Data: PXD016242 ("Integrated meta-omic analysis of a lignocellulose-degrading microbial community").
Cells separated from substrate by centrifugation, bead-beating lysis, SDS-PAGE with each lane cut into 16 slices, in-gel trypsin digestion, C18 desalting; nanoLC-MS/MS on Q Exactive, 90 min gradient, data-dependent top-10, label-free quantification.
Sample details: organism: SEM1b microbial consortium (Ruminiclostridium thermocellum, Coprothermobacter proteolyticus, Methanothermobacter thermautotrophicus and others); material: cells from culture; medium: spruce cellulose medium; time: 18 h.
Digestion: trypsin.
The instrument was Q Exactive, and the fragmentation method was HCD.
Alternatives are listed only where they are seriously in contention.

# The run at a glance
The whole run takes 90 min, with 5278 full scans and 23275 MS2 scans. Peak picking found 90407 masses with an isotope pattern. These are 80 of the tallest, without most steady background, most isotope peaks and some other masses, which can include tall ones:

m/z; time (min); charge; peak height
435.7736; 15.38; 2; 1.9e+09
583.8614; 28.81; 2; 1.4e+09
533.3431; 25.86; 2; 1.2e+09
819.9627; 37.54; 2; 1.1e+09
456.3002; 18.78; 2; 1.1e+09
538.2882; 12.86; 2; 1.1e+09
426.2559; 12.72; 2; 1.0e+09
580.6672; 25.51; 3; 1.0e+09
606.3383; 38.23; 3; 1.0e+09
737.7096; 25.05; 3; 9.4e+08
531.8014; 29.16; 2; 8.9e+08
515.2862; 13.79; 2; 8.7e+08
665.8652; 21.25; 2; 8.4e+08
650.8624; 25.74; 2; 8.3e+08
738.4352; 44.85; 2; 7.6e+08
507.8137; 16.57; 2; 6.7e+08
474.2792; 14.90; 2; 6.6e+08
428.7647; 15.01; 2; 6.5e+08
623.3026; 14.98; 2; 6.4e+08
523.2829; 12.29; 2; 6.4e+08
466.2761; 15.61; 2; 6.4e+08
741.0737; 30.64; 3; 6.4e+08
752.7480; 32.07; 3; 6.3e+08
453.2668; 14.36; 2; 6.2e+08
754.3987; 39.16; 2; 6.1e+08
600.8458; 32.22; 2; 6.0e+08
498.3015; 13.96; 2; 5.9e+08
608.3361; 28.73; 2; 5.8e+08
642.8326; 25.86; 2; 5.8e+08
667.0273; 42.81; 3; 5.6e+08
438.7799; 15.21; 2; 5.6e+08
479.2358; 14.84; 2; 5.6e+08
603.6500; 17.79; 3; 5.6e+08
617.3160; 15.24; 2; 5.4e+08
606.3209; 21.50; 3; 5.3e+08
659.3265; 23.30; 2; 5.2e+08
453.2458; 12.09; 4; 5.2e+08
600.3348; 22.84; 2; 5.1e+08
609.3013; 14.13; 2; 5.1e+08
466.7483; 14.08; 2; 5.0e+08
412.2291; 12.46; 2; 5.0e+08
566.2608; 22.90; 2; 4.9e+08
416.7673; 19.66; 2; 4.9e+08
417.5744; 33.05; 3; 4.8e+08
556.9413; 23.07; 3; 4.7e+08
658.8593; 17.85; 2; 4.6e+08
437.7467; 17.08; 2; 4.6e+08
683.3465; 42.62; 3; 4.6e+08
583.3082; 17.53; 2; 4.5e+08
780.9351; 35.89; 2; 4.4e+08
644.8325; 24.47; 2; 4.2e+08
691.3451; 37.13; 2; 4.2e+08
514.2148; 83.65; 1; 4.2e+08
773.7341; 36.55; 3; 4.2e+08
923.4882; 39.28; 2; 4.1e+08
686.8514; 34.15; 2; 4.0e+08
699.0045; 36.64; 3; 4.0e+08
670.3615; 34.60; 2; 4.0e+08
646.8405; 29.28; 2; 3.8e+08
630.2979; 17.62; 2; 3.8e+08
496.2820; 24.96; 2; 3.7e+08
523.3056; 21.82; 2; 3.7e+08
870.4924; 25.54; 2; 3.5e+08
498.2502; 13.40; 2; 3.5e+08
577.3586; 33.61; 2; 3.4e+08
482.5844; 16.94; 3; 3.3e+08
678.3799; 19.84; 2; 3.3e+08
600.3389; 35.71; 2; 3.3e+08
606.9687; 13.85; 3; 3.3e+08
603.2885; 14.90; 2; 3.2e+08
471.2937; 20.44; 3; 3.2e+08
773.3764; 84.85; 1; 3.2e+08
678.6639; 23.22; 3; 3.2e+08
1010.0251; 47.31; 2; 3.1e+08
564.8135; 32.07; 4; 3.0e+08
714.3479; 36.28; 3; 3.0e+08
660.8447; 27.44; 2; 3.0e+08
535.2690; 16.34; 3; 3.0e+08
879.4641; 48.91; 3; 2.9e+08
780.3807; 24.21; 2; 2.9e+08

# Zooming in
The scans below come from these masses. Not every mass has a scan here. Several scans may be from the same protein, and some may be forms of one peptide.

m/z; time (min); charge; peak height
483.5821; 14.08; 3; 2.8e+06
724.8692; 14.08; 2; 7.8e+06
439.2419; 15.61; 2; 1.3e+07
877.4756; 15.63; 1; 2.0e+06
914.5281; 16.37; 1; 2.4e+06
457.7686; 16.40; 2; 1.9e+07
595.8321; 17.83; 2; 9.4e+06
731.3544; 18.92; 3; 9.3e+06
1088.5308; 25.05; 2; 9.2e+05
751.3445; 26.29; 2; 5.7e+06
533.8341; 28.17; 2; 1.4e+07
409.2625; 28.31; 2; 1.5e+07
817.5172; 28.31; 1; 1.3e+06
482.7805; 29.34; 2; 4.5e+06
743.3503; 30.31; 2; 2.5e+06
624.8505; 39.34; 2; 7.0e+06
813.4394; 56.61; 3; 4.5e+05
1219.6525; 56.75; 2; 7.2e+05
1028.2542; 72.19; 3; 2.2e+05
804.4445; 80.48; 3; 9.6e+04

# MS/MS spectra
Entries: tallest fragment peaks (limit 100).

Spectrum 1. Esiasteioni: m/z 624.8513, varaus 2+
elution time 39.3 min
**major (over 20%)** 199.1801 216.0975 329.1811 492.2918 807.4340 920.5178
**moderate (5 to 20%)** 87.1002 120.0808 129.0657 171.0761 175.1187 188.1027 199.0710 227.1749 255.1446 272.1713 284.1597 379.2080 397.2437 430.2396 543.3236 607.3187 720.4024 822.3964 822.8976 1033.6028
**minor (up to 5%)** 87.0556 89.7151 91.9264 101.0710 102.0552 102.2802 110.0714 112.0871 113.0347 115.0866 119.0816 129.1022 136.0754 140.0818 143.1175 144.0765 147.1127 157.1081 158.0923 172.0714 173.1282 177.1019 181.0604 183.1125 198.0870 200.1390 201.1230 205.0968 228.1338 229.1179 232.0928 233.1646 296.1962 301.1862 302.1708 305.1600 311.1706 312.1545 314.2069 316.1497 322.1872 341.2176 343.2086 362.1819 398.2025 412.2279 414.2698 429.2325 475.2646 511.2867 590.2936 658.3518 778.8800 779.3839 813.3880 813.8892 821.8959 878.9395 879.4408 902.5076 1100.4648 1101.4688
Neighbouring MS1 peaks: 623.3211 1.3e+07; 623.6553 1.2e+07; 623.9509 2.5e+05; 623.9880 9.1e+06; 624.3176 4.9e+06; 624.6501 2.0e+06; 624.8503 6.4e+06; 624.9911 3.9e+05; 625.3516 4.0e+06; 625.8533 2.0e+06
Fragment annotation:
y1	175.1187
y2	322.1872
y3	379.2080
y4	492.2918
y5	607.3187
y6	720.4024
y7	807.4340
y8	920.5178
y9	1033.6028
b2	216.0975
b3	329.1811
y1-H2O	157.1081
y1-NH3	158.0923
y2-NH3	305.1600
y3-NH3	362.1819
y4-NH3	475.2646
y5-NH3	590.2936
y8-H2O	902.5076
b2-H2O	198.0870
b2-NH3	199.0710
b3-H2O	311.1706
b3-NH3	312.1545
b5-H2O	511.2867
a2	188.1027
a3	301.1862
int(LS-CO)	173.1282
int(GF-CO)	177.1019
int(LS-H2O)	183.1125
int(LL-CO)	199.1801
int(NL-CO)	200.1390
int(LS)	201.1230
int(GF)	205.0968
int(LL)	227.1749
int(NL)	228.1338
int(ID)	229.1179
int(LLS-H2O)	296.1962
int(LLS)	314.2069
int(SID)	316.1497
int(NLL)	341.2176
int(LSID)	429.2325
Imm-N	87.0556
Imm-R-NH3	112.0871
Imm-F	120.0808
Potential peptides:
1) TNLLSIDIGFR, probability 0.99

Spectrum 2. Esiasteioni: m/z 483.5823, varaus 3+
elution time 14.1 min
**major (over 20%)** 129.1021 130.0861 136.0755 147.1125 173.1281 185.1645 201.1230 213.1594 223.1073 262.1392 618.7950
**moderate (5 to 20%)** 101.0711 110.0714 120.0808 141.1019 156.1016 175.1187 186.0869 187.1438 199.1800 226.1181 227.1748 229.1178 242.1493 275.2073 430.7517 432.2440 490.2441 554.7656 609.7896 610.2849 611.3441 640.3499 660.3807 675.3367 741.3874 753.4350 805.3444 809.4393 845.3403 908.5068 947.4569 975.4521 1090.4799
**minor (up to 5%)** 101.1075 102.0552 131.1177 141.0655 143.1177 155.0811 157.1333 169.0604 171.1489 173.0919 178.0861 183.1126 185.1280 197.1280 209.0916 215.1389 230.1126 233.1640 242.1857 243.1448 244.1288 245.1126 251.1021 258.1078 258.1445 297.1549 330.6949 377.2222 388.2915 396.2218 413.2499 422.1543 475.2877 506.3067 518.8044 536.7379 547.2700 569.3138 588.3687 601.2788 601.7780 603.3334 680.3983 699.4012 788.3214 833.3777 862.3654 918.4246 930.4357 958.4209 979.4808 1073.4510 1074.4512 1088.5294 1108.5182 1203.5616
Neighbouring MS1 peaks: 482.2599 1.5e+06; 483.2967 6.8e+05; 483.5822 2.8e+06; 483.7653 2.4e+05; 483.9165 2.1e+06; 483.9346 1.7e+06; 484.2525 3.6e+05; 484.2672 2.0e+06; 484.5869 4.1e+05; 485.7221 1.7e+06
Fragment annotation:
y1	147.1125
y2	262.1392
y4	432.2440
y5	547.2700
y8	979.4808
y8 2+	490.2441
y9	1108.5182
y9 2+	554.7656
y10 2+	618.7950
y11 2+	675.3367
b2	213.1594
y1-H2O	129.1021
y1-NH3	130.0861
y2-H2O	244.1288
y2-NH3	245.1126
y10-H2O 2+	609.7896
y10-NH3 2+	610.2849
a2	185.1645
Imm-Q	101.0711
Imm-K	101.1075
Imm-E	102.0552
Imm-F	120.0808
Potential peptides:
1) VLQEFREDGIDK, probability 0.99

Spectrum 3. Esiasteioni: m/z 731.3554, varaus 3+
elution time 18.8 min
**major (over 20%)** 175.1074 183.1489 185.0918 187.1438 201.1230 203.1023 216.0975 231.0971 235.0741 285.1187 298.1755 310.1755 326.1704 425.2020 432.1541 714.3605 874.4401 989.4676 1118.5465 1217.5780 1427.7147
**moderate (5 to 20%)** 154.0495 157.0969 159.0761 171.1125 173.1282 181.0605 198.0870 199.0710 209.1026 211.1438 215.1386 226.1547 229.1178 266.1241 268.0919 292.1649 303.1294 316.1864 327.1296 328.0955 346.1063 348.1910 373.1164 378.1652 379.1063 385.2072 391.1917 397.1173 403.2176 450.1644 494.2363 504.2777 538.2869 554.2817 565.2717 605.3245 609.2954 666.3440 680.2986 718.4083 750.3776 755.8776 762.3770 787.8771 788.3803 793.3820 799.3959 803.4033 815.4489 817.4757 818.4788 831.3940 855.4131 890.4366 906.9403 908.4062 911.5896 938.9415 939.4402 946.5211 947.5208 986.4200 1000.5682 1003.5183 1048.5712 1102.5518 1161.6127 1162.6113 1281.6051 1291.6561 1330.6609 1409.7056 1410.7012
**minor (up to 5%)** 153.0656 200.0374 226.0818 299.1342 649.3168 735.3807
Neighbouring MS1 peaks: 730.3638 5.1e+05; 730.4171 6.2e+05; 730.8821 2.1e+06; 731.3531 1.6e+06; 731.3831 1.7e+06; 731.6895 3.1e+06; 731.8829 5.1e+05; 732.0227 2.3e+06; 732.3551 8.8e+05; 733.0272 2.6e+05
Fragment annotation:
y2	310.1755
y3	425.2020
y4	538.2869
y5	666.3440
y6	803.4033
y7	874.4401
y8	989.4676
y9	1102.5518
y10	1217.5780
y10 2+	609.2954
y11	1330.6609
y12	1427.7147
y12 2+	714.3605
y13 2+	787.8771
y14 2+	831.3940
y16 2+	938.9415
b2	203.1023
b3	316.1864
b4	403.2176
y2-H2O	292.1649
y5-NH3	649.3168
y12-H2O	1409.7056
y13-CH4SO 2+	755.8776
y14-CH4SO 2+	799.3959
y16-CH4SO 2+	906.9403
b2-H2O	185.0918
b3-H2O	298.1755
b4-H2O	385.2072
a2	175.1074
int(IS-CO)	173.1282
int(PI-CO)	183.1489
int(TI-CO)	187.1438
int(SQ-H2O)	198.0870
int(IS)	201.1230
int(AH)	209.1026
int(PI)	211.1438
int(TI)	215.1386
int(SQ)	216.0975
int(ID)	229.1178
int(SM(ox))	235.0741
int(HQ)	266.1241
int(SQS-H2O)	285.1187
int(SQS)	303.1294
int(PID)	326.1704
int(SQSM(ox))	450.1644
int(HQID)	494.2363
int(PIDLD)	554.2817
y13 2+ isotope	788.3803
y16 2+ isotope	939.4402
y12-H2O isotope	1410.7012
Potential peptides:
1) TTISQSM(ox)PIDLDAHQIDYK, probability 0.99

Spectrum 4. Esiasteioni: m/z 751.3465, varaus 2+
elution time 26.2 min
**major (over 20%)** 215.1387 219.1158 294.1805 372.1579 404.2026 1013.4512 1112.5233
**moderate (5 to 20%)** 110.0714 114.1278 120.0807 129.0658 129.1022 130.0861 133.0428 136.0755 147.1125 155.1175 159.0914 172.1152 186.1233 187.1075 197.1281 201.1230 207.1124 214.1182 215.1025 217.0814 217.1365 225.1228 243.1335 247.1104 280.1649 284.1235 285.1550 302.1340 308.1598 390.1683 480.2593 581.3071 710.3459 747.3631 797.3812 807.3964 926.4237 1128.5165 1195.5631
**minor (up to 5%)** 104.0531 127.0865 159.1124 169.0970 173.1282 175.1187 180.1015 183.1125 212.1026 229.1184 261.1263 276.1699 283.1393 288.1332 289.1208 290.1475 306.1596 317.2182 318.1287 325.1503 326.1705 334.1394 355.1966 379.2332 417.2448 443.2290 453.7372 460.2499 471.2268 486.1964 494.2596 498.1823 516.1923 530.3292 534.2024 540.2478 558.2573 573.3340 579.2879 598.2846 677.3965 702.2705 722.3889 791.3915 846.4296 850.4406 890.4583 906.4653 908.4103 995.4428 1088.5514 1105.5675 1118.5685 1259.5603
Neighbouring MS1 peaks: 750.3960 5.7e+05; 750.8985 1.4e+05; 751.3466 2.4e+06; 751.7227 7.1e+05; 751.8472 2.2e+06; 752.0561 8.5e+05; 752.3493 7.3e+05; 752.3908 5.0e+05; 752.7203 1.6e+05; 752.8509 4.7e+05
Fragment annotation:
y1	147.1125
y2	294.1805
y3	480.2593
y4	581.3071
y5	710.3459
y6	797.3812
y7	926.4237
y8	1013.4512
y9	1112.5233
y10	1259.5603
b2	243.1335
b3	390.1683
y1-H2O	129.1022
y1-NH3	130.0861
y2-H2O	276.1699
y7-H2O	908.4103
y8-H2O	995.4428
y10-CH4SO	1195.5631
b2-H2O	225.1228
b3-CH4SO	326.1705
b3-H2O	372.1579
b4-H2O	471.2268
b5-H2O	558.2573
a2	215.1387
int(VS-CO)	159.1124
int(VS-H2O)	169.0970
int(VS)	187.1075
int(SE)	217.0814
int(M(ox)V-CO)	219.1158
int(M(ox)V)	247.1104
int(IM(ox))	261.1263
int(TW)	288.1332
int(SET)	318.1287
Imm-M	104.0531
Imm-F	120.0807
Imm-W	159.0914
Potential peptides:
1) EIM(ox)VSESETWFK, probability 0.99

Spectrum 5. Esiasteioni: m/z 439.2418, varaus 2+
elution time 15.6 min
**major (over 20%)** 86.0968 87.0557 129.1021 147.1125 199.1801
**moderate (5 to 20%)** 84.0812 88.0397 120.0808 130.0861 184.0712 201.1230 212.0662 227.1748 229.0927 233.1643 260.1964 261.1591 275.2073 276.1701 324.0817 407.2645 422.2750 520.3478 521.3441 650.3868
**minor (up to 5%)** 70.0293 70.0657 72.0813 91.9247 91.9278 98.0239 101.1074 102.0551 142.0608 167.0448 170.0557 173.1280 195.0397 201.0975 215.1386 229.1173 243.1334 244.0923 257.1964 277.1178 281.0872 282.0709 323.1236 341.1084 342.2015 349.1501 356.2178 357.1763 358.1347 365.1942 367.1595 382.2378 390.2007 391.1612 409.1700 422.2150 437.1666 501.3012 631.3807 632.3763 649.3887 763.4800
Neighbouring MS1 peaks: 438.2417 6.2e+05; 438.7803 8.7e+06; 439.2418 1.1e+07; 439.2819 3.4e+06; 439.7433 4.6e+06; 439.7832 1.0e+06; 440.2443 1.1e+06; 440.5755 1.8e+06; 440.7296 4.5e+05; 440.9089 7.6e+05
Fragment annotation:
y1	147.1125
y2	260.1964
y3	407.2645
y4	520.3478
y5	649.3887
b2	229.0927
b3	358.1347
y1-H2O	129.1021
y1-NH3	130.0861
y5-H2O	631.3807
b2-NH3	212.0662
b3-NH3	341.1084
a1	87.0557
a2	201.0975
int(EI-CO)	215.1386
int(IF-CO)	233.1643
int(EI)	243.1334
int(NE)	244.0923
int(IF)	261.1591
int(NEI)	357.1763
int(EIF)	390.2007
Imm-K-NH3	84.0812
Imm-L/I	86.0968
Imm-K	101.1074
Imm-E	102.0551
Imm-F	120.0808
Potential peptides:
1) NNEIFIK, probability 0.99
Probable co-eluting peptide: LLEVFKK (2+), giving b2 227.1748, y2 275.2073, b3 356.2178, y3 422.2750, y4 521.3441, y5 650.3868

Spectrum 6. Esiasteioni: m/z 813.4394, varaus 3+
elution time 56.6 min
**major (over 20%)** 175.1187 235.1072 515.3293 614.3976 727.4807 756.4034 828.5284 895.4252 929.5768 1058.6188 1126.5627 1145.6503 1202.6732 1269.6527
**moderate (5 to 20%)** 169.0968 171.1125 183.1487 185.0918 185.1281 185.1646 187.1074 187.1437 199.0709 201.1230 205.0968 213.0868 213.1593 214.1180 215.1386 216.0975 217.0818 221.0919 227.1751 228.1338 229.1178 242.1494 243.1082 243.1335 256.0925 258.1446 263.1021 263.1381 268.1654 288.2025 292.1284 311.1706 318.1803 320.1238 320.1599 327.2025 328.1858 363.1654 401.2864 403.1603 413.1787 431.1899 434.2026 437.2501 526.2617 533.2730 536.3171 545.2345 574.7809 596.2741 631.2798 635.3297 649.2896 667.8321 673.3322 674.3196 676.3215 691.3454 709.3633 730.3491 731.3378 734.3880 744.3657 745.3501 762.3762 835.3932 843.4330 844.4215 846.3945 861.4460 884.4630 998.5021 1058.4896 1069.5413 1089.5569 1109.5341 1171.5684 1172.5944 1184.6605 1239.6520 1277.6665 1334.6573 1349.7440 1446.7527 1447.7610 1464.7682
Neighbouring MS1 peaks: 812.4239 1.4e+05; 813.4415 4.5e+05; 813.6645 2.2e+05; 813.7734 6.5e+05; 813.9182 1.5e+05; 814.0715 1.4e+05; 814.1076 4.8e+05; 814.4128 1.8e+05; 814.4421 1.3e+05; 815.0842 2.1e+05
Fragment annotation:
y1	175.1187
y2	288.2025
y3	401.2864
y4	515.3293
y5	614.3976
y6	727.4807
y7	828.5284
y8	929.5768
y9	1058.6188
y10	1145.6503
y11	1202.6732
y12	1349.7440
y13	1464.7682
b2	201.1230
b6	691.3454
b7	762.3762
b8	861.4460
b10	1089.5569
y11-H2O	1184.6605
y13-H2O	1446.7527
b3-H2O	311.1706
b5-H2O	526.2617
b6-H2O	673.3322
b6-NH3	674.3196
b7-H2O	744.3657
b7-NH3	745.3501
b8-H2O	843.4330
b8-NH3	844.4215
int(AV)	171.1125
int(VI-CO)	185.1646
int(TI-CO)	187.1437
int(SE-H2O)	199.0709
int(FG)	205.0968
int(VI)	213.1593
int(VN)	214.1180
int(TI)	215.1386
int(SQ)	216.0975
int(SE)	217.0818
int(IL)	227.1751
int(NI)	228.1338
int(ID)	229.1178
int(DF-CO)	235.1072
int(QN)	243.1082
int(DF)	263.1021
int(FGS)	292.1284
int(FAV)	318.1803
int(DFG)	320.1238
int(TFA)	320.1599
int(IVN)	327.2025
int(VID)	328.1858
int(NTF)	363.1654
int(SQNT)	431.1899
int(NTFA)	434.2026
y13-H2O isotope	1447.7610
Potential peptides:
1) LSQNTFAVIDFGSETTIVNILR, probability 0.99

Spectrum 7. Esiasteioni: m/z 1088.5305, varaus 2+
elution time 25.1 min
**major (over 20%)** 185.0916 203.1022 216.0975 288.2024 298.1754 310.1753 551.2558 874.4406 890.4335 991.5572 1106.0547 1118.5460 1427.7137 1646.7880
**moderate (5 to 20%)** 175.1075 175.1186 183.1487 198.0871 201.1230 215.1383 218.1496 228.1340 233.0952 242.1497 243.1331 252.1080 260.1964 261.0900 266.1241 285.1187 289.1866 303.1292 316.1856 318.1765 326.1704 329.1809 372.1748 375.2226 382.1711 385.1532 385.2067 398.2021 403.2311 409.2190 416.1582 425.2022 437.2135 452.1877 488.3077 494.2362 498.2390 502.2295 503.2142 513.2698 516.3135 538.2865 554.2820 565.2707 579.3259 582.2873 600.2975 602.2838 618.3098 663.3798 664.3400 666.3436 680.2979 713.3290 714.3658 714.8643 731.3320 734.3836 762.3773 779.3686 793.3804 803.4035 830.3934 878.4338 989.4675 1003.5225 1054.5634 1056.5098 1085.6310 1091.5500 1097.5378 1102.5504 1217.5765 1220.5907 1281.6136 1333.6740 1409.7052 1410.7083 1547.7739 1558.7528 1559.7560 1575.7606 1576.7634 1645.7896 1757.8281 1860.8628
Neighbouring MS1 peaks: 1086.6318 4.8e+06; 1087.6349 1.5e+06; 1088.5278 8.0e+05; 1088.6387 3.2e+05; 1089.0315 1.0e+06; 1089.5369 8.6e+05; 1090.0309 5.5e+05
Against scan 3, this peptide measures about 16.00 Da lighter. Recurring here: that scan's y5, y6, y7, y8, y9, y10, y12 and y12 2+.
Fragment annotation:
y2	310.1753
y3	425.2022
y4	538.2865
y5	666.3436
y6	803.4035
y7	874.4406
y8	989.4675
y9	1102.5504
y10	1217.5765
y12	1427.7137
y12 2+	714.3658
y13	1558.7528
y14	1645.7896
y16	1860.8628
b2	203.1022
b3	316.1856
b6	618.3098
y12-H2O	1409.7052
b2-H2O	185.0916
b3-H2O	298.1754
b4-H2O	385.2067
b5-H2O	513.2698
b6-H2O	600.2975
b7-H2O	731.3320
b10-H2O	1056.5098
a2	175.1075
int(SQS-H2O)	285.1187
int(SQS)	303.1292
int(PID)	326.1704
int(ISQ)	329.1809
int(LDAH)	437.2135
int(DAHQ)	452.1877
int(HQID)	494.2362
int(PIDLD)	554.2820
y12 2+ isotope	714.8643
y12-H2O isotope	1410.7083
y13 isotope	1559.7560
y14 isotope	1646.7880
Potential peptides:
1) TTISQSMPIDLDAHQIDYK, probability 0.99

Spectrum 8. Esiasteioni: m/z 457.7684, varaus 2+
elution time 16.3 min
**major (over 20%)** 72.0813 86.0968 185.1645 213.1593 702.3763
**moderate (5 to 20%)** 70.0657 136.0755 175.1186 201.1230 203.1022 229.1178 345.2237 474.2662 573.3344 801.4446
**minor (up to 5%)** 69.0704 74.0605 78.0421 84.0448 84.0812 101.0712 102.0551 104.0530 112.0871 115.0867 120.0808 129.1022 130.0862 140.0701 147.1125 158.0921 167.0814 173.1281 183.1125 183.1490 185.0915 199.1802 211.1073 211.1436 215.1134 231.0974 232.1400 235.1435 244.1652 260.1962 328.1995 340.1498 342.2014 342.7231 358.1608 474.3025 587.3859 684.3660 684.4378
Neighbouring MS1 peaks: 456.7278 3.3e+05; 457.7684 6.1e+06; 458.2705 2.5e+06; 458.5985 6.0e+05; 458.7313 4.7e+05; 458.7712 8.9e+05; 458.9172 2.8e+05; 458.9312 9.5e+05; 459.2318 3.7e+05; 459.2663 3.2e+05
Fragment annotation:
y1	175.1186
y2	232.1400
y3	345.2237
y4	474.2662
y5	573.3344
y6	702.3763
y7	801.4446
b2	213.1593
b3	342.2014
y1-NH3	158.0921
y2-NH3	215.1134
y3-NH3	328.1995
y6-H2O	684.3660
a2	185.1645
int(VE-CO)	201.1230
int(VE-H2O)	211.1073
int(VE)	229.1178
int(EVE-H2O)	340.1498
int(EVE)	358.1608
Imm-V	72.0813
Imm-E-H2O	84.0448
Imm-L/I	86.0968
Imm-E	102.0551
Imm-R-NH3	112.0871
Potential peptides:
1) IVEVELGR, probability 0.99

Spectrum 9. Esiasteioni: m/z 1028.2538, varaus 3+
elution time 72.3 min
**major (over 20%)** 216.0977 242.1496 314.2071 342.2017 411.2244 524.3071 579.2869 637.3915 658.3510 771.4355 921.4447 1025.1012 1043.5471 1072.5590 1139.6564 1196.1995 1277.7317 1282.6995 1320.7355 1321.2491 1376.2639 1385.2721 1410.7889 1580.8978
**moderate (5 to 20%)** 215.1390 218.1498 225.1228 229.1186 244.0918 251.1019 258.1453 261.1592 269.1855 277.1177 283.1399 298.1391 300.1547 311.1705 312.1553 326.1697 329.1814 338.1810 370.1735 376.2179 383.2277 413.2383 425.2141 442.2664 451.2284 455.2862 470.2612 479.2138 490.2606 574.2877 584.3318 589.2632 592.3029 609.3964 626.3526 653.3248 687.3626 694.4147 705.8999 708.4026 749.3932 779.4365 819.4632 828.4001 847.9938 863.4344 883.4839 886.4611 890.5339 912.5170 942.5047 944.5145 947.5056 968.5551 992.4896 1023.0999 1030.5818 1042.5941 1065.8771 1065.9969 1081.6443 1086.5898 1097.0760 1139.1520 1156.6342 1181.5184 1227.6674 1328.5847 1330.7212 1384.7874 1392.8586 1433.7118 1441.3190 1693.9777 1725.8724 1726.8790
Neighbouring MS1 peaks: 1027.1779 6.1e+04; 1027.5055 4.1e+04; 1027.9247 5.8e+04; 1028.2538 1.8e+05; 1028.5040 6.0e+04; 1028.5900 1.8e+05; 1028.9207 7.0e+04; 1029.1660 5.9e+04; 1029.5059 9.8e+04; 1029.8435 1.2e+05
Fragment annotation:
y2	218.1498
y4	376.2179
y5	490.2606
y7	658.3510
y8	771.4355
y9	886.4611
y11	1072.5590
y13	1282.6995
y14	1410.7889
y14 2+	705.8999
y16	1580.8978
y17	1693.9777
y19 2+	968.5551
y20 2+	1025.1012
y21 2+	1081.6443
y22 2+	1139.1520
y25 2+	1320.7355
y26 2+	1384.7874
y27 2+	1441.3190
b3	314.2071
b4	442.2664
y26-NH3 2+	1376.2639
int(PAN)	283.1399
int(ELG)	300.1547
int(IQS-H2O)	311.1705
int(DIP)	326.1697
int(IQS)	329.1814
int(IDI)	342.2017
int(PANS)	370.1735
int(IELG)	413.2383
int(IDIL)	455.2862
int(SYID)	479.2138
y22 2+ isotope	1139.6564
Potential peptides:
1) SIIQSYIDILIELGLKPISVDIPANSAAK isolated at M+1, probability 0.98

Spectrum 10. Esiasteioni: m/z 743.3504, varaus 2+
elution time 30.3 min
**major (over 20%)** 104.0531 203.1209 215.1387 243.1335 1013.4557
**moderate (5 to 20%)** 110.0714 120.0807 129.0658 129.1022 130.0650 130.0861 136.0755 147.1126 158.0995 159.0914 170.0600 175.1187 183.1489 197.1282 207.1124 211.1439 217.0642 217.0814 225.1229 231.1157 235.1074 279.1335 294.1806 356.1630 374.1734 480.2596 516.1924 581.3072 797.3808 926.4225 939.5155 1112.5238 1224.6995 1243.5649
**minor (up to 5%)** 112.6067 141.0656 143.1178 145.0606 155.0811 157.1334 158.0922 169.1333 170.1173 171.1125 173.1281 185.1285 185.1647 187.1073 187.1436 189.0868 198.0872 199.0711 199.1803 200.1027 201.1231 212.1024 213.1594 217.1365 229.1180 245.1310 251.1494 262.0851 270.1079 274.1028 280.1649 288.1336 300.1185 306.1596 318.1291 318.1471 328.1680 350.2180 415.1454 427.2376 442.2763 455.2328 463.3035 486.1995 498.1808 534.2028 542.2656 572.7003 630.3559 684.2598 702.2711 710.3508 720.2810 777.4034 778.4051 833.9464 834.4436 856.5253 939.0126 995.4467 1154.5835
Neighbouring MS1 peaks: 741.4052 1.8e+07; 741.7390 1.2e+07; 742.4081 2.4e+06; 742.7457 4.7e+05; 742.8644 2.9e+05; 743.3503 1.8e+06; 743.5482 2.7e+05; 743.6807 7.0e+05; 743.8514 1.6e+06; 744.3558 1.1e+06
Compared with scan 4, this peptide measures about 15.99 Da lighter. Shared peaks include scan 4's y2, y3, y4, y5, y6, y7, y8 and y9. Shifted by that mass: scan 4's b3 to 374.1734, y10 to 1243.5649.
Fragment annotation:
y1	147.1126
y2	294.1806
y3	480.2596
y4	581.3072
y5	710.3508
y6	797.3808
y7	926.4225
y8	1013.4557
y9	1112.5238
y10	1243.5649
b2	243.1335
b3	374.1734
y1-H2O	129.1022
y1-NH3	130.0861
y8-H2O	995.4467
b2-H2O	225.1229
b3-H2O	356.1630
b4-H2O	455.2328
b5-H2O	542.2656
a2	215.1387
int(VS)	187.1073
int(SE-CO)	189.0868
int(SE-H2O)	199.0711
int(MV-CO)	203.1209
int(SE)	217.0814
int(IM-CO)	217.1365
int(MV)	231.1157
int(IM)	245.1310
int(TW)	288.1336
int(SET-H2O)	300.1185
int(SET)	318.1291
int(MVS)	318.1471
Imm-M	104.0531
Imm-F	120.0807
Imm-W	159.0914
Potential peptides:
1) EIMVSESETWFK, probability 0.99

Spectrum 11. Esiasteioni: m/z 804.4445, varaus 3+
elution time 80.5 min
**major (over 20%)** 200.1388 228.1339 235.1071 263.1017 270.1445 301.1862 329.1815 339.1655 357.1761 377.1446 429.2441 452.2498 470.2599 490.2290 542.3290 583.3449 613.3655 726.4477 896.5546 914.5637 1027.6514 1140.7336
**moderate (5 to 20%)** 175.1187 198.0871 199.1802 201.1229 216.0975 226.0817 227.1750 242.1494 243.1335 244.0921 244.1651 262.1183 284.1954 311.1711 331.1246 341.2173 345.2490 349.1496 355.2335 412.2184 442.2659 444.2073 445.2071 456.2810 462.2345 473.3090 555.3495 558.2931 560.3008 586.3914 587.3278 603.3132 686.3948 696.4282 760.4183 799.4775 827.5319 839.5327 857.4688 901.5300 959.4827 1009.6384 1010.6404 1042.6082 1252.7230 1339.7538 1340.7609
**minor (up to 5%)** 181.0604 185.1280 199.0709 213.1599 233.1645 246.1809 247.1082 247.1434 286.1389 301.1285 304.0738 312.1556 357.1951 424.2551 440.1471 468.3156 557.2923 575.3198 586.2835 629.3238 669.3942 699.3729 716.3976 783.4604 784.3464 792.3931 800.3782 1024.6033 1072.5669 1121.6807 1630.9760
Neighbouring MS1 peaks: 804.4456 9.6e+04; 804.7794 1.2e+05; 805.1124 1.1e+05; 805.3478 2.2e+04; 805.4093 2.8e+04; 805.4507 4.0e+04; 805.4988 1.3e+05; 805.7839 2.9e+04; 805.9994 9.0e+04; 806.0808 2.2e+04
Fragment annotation: -
Potential peptides: unidentified

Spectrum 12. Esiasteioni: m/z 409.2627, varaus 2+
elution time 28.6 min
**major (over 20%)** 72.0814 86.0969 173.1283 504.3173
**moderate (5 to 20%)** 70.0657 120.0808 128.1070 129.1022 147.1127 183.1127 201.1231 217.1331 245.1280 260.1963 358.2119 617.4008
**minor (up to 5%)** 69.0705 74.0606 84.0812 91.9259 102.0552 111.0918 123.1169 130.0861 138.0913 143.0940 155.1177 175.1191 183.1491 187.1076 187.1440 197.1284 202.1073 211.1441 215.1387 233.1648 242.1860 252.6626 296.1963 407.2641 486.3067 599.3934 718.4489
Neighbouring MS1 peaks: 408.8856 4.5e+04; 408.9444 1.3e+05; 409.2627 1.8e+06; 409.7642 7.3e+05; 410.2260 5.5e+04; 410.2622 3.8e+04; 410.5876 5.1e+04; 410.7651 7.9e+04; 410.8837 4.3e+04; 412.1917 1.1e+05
Fragment annotation:
y1	147.1127
y2	260.1963
y3	407.2641
y4	504.3173
y4 2+	252.6626
y5	617.4008
y6	718.4489
b2	201.1231
y1-H2O	129.1022
y1-NH3	130.0861
y2-H2O	242.1860
y4-H2O	486.3067
b2-H2O	183.1127
b3-H2O	296.1963
a2	173.1283
int(IP-CO)	183.1491
int(TI-CO)	187.1440
int(TI-H2O)	197.1284
int(IP)	211.1441
int(TI)	215.1387
int(PF-CO)	217.1331
int(PF)	245.1280
int(IPF)	358.2119
Imm-P	70.0657
Imm-V	72.0814
Imm-T	74.0606
Imm-K-NH3	84.0812
Imm-L/I	86.0969
Imm-F	120.0808
Potential peptides:
1) VTIPFLK, probability 0.99

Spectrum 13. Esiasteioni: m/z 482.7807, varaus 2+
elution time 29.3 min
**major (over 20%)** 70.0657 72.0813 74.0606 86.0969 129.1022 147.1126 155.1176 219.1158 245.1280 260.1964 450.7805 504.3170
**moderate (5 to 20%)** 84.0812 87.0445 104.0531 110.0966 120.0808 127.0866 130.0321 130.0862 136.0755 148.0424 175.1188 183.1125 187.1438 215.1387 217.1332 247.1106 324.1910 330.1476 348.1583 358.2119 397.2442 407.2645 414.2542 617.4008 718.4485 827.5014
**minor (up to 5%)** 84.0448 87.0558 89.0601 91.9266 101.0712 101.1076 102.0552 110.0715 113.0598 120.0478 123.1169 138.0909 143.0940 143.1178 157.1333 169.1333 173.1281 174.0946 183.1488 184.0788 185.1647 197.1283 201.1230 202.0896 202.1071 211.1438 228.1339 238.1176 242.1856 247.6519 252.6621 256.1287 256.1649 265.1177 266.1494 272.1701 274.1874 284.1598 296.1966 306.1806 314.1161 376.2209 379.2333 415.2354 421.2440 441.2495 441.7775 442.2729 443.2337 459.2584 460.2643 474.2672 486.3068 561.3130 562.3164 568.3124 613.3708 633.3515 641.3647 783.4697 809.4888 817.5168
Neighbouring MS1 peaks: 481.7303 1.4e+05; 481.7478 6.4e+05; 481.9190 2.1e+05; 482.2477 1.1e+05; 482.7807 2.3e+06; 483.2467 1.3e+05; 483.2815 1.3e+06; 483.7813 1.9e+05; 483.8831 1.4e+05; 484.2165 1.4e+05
Compared with scan 12, this peptide measures about 147.04 Da heavier. Recurring here: scan 12's y1, y2, y3, y4, y4 2+, y5 and y6. Shifted by that mass: that scan's b2 to 348.1583 (b3 here).
Fragment annotation:
y1	147.1126
y2	260.1964
y3	407.2645
y4	504.3170
y4 2+	252.6621
y5	617.4008
y6	718.4485
y7	817.5168
b2	247.1106
b3	348.1583
y1-H2O	129.1022
y1-NH3	130.0862
y2-H2O	242.1856
y4-H2O	486.3068
b2-CH4SO	183.1125
b3-CH4SO	284.1598
b3-H2O	330.1476
b4-CH4SO	397.2442
b4-H2O	443.2337
b6-CH4SO	641.3647
a1	120.0478
a2	219.1158
prec-CH4SO 2+	450.7805
prec-NH3 2+	474.2672
int(VT-CO)	173.1281
int(IP-CO)	183.1488
int(TI-CO)	187.1438
int(TI-H2O)	197.1283
int(VT)	201.1230
int(IP)	211.1438
int(TI)	215.1387
int(PF-CO)	217.1332
int(PF)	245.1280
int(IPF)	358.2119
int(TIPF)	459.2584
Imm-P	70.0657
Imm-V	72.0813
Imm-T	74.0606
Imm-K-NH3	84.0812
Imm-L/I	86.0969
Imm-K	101.1076
Imm-M	104.0531
Imm-F	120.0808
Potential peptides:
1) M(ox)VTIPFLK, probability 0.99

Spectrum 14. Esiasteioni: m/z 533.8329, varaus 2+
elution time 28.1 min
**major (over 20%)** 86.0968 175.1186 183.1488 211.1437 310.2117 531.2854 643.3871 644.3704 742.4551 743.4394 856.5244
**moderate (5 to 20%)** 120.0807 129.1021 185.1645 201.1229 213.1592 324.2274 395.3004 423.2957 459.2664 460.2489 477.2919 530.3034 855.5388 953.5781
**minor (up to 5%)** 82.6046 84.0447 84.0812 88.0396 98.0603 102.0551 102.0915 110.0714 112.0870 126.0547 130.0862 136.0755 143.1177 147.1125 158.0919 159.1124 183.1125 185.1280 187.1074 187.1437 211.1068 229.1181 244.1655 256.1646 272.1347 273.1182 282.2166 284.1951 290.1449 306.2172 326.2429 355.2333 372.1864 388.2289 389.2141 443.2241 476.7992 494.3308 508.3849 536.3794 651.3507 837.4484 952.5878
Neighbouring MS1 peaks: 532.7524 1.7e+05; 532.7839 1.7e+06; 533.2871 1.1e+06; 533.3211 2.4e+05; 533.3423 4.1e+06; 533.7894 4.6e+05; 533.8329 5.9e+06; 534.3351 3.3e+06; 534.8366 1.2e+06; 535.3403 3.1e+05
Fragment annotation:
y1	147.1125
y2	244.1655
y4	460.2489
y6	644.3704
y7	743.4394
y8	856.5244
y9	953.5781
y9 2+	477.2919
b2	211.1437
b3	324.2274
b4	423.2957
b5	494.3308
y1-H2O	129.1021
y1-NH3	130.0862
b3-H2O	306.2172
a2	183.1488
a4	395.3004
int(AL)	185.1280
int(LV-CO)	185.1645
int(LD-CO)	201.1229
int(LV)	213.1592
int(LD)	229.1181
int(PLV)	310.2117
Imm-K-NH3	84.0812
Imm-L/I	86.0968
Imm-D	88.0396
Potential peptides:
1) LPLVALDTPK, probability 0.90

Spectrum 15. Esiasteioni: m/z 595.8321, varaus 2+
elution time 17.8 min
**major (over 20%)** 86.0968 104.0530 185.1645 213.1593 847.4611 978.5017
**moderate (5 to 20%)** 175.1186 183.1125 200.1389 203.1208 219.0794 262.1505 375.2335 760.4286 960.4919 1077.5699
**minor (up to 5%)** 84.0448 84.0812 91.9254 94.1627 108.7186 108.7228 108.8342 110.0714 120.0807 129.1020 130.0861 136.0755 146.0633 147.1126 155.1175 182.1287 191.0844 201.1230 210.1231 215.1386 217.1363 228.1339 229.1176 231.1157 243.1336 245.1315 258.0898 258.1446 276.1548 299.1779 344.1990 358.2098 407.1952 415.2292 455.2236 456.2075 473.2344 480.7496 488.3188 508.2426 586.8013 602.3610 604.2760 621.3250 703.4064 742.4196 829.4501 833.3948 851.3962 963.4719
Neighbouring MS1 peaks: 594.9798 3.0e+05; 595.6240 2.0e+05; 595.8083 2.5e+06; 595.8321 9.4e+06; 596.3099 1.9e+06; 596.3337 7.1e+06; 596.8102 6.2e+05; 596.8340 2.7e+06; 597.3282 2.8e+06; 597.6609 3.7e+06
Fragment annotation:
y1	175.1186
y2	262.1505
y3	375.2335
y4	488.3188
y5	602.3610
y6	703.4064
y7	760.4286
y8	847.4611
y9	978.5017
y10	1077.5699
b2	213.1593
b3	344.1990
y3-NH3	358.2098
y7-H2O	742.4196
y8-H2O	829.4501
y8-H2O 2+	415.2292
y9-H2O	960.4919
y9-H2O 2+	480.7496
a2	185.1645
int(IS-H2O)	183.1125
int(MS-CO)	191.0844
int(NI-CO)	200.1389
int(IS)	201.1230
int(VM-CO)	203.1208
int(MS)	219.0794
int(NI)	228.1339
int(VM)	231.1157
Imm-L/I	86.0968
Imm-M	104.0530
Potential peptides:
1) IVMSGTNIISR, probability 0.99

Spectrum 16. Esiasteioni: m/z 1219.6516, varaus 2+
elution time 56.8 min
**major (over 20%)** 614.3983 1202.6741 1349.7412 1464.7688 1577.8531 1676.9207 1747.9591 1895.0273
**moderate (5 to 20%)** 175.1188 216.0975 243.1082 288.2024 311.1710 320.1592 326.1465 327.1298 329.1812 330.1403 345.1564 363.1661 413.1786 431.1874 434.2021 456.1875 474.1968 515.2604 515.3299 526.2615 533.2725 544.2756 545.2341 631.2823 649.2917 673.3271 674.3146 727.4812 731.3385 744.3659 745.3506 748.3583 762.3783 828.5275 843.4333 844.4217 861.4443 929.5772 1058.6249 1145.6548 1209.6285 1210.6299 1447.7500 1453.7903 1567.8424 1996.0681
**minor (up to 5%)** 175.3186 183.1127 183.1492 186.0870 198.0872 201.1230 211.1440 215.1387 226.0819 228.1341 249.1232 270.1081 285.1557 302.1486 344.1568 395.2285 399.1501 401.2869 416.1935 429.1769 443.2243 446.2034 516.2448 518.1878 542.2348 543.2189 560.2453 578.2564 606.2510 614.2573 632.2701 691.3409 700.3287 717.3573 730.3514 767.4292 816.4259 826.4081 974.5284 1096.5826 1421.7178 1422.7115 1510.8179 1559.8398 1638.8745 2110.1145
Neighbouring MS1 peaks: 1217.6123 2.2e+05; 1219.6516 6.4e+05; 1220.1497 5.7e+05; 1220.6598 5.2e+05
Same neutral mass as scan 6, in a different charge state and at about the same time. Recurring here: scan 6's y6, y7, y8, y9, y10, y11, y12 and y13.
Fragment annotation:
y1	175.1188
y2	288.2024
y3	401.2869
y4	515.3299
y5	614.3983
y6	727.4812
y7	828.5275
y8	929.5772
y9	1058.6249
y10	1145.6548
y11	1202.6741
y12	1349.7412
y13	1464.7688
y14	1577.8531
y15	1676.9207
y16	1747.9591
y17	1895.0273
y18	1996.0681
y19	2110.1145
b2	201.1230
b3	329.1812
b4	443.2243
b5	544.2756
b6	691.3409
b7	762.3783
b8	861.4443
b9	974.5284
y13-NH3	1447.7500
y14-H2O	1559.8398
b2-H2O	183.1127
b3-H2O	311.1710
b5-H2O	526.2615
b6-H2O	673.3271
b6-NH3	674.3146
b7-H2O	744.3659
b7-NH3	745.3506
b8-H2O	843.4333
b8-NH3	844.4217
int(SQ-H2O)	198.0872
int(TI)	215.1387
int(SQ)	216.0975
int(NI)	228.1341
int(QN)	243.1082
int(TF)	249.1232
int(TFA-H2O)	302.1486
int(TFA)	320.1592
int(QNT-H2O)	326.1465
int(SQN)	330.1403
int(QNT)	344.1568
int(NTF-H2O)	345.1564
int(NTF)	363.1661
int(SQNT)	431.1874
int(NTFA)	434.2021
Potential peptides:
1) LSQNTFAVIDFGSETTIVNILR, probability 0.99

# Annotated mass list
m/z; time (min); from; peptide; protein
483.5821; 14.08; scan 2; VLQEFREDGIDK; Type IV pilus assembly protein PilM (A3DIV6)
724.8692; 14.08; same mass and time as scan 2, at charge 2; VLQEFREDGIDK; Type IV pilus assembly protein PilM (A3DIV6)
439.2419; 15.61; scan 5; NNEIFIK; Type IV pilus assembly protein PilM (A3DIV6)
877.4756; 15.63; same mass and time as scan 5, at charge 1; NNEIFIK; Type IV pilus assembly protein PilM (A3DIV6)
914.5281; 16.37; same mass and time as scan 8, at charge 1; IVEVELGR; Type IV pilus assembly protein PilM (A3DIV6)
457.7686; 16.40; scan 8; IVEVELGR; Type IV pilus assembly protein PilM (A3DIV6)
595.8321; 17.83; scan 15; IVMSGTNIISR; Type IV pilus assembly protein PilM (A3DIV6)
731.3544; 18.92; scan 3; TTISQSM(ox)PIDLDAHQIDYK; Type IV pilus assembly protein PilM (A3DIV6)
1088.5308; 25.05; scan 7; TTISQSMPIDLDAHQIDYK; Type IV pilus assembly protein PilM (A3DIV6)
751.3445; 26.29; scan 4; EIM(ox)VSESETWFK; Type IV pilus assembly protein PilM (A3DIV6)
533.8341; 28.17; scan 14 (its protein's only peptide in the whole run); LPLVALDTPK; coaX (rests on one peptide)
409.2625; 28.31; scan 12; VTIPFLK; Type IV pilus assembly protein PilM (A3DIV6)
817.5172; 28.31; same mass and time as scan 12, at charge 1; VTIPFLK; Type IV pilus assembly protein PilM (A3DIV6)
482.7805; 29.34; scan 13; M(ox)VTIPFLK; Type IV pilus assembly protein PilM (A3DIV6)
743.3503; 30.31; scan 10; EIMVSESETWFK; Type IV pilus assembly protein PilM (A3DIV6)
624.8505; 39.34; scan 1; TNLLSIDIGFR; Type IV pilus assembly protein PilM (A3DIV6)
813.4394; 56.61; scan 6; LSQNTFAVIDFGSETTIVNILR; Type IV pilus assembly protein PilM (A3DIV6)
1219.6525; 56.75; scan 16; LSQNTFAVIDFGSETTIVNILR; Type IV pilus assembly protein PilM (A3DIV6)
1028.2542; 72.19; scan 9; SIIQSYIDILIELGLKPISVDIPANSAAK isolated at M+1; Type IV pilus assembly protein PilM (A3DIV6)
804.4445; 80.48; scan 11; no label; -

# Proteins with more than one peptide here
- Scans 1, 2, 3, 4, 5, 6, 7, 8, 9, 10, 12, 13, 15 and 16: 11 peptides of Type IV pilus assembly protein PilM (Cthe_2686, A3DIV6, Acetivibrio thermocellus). These scans cover residues 1-19, 23-37, 80-90, 108-138, 149-177, 182-193 and 200-221 of its 367 residues.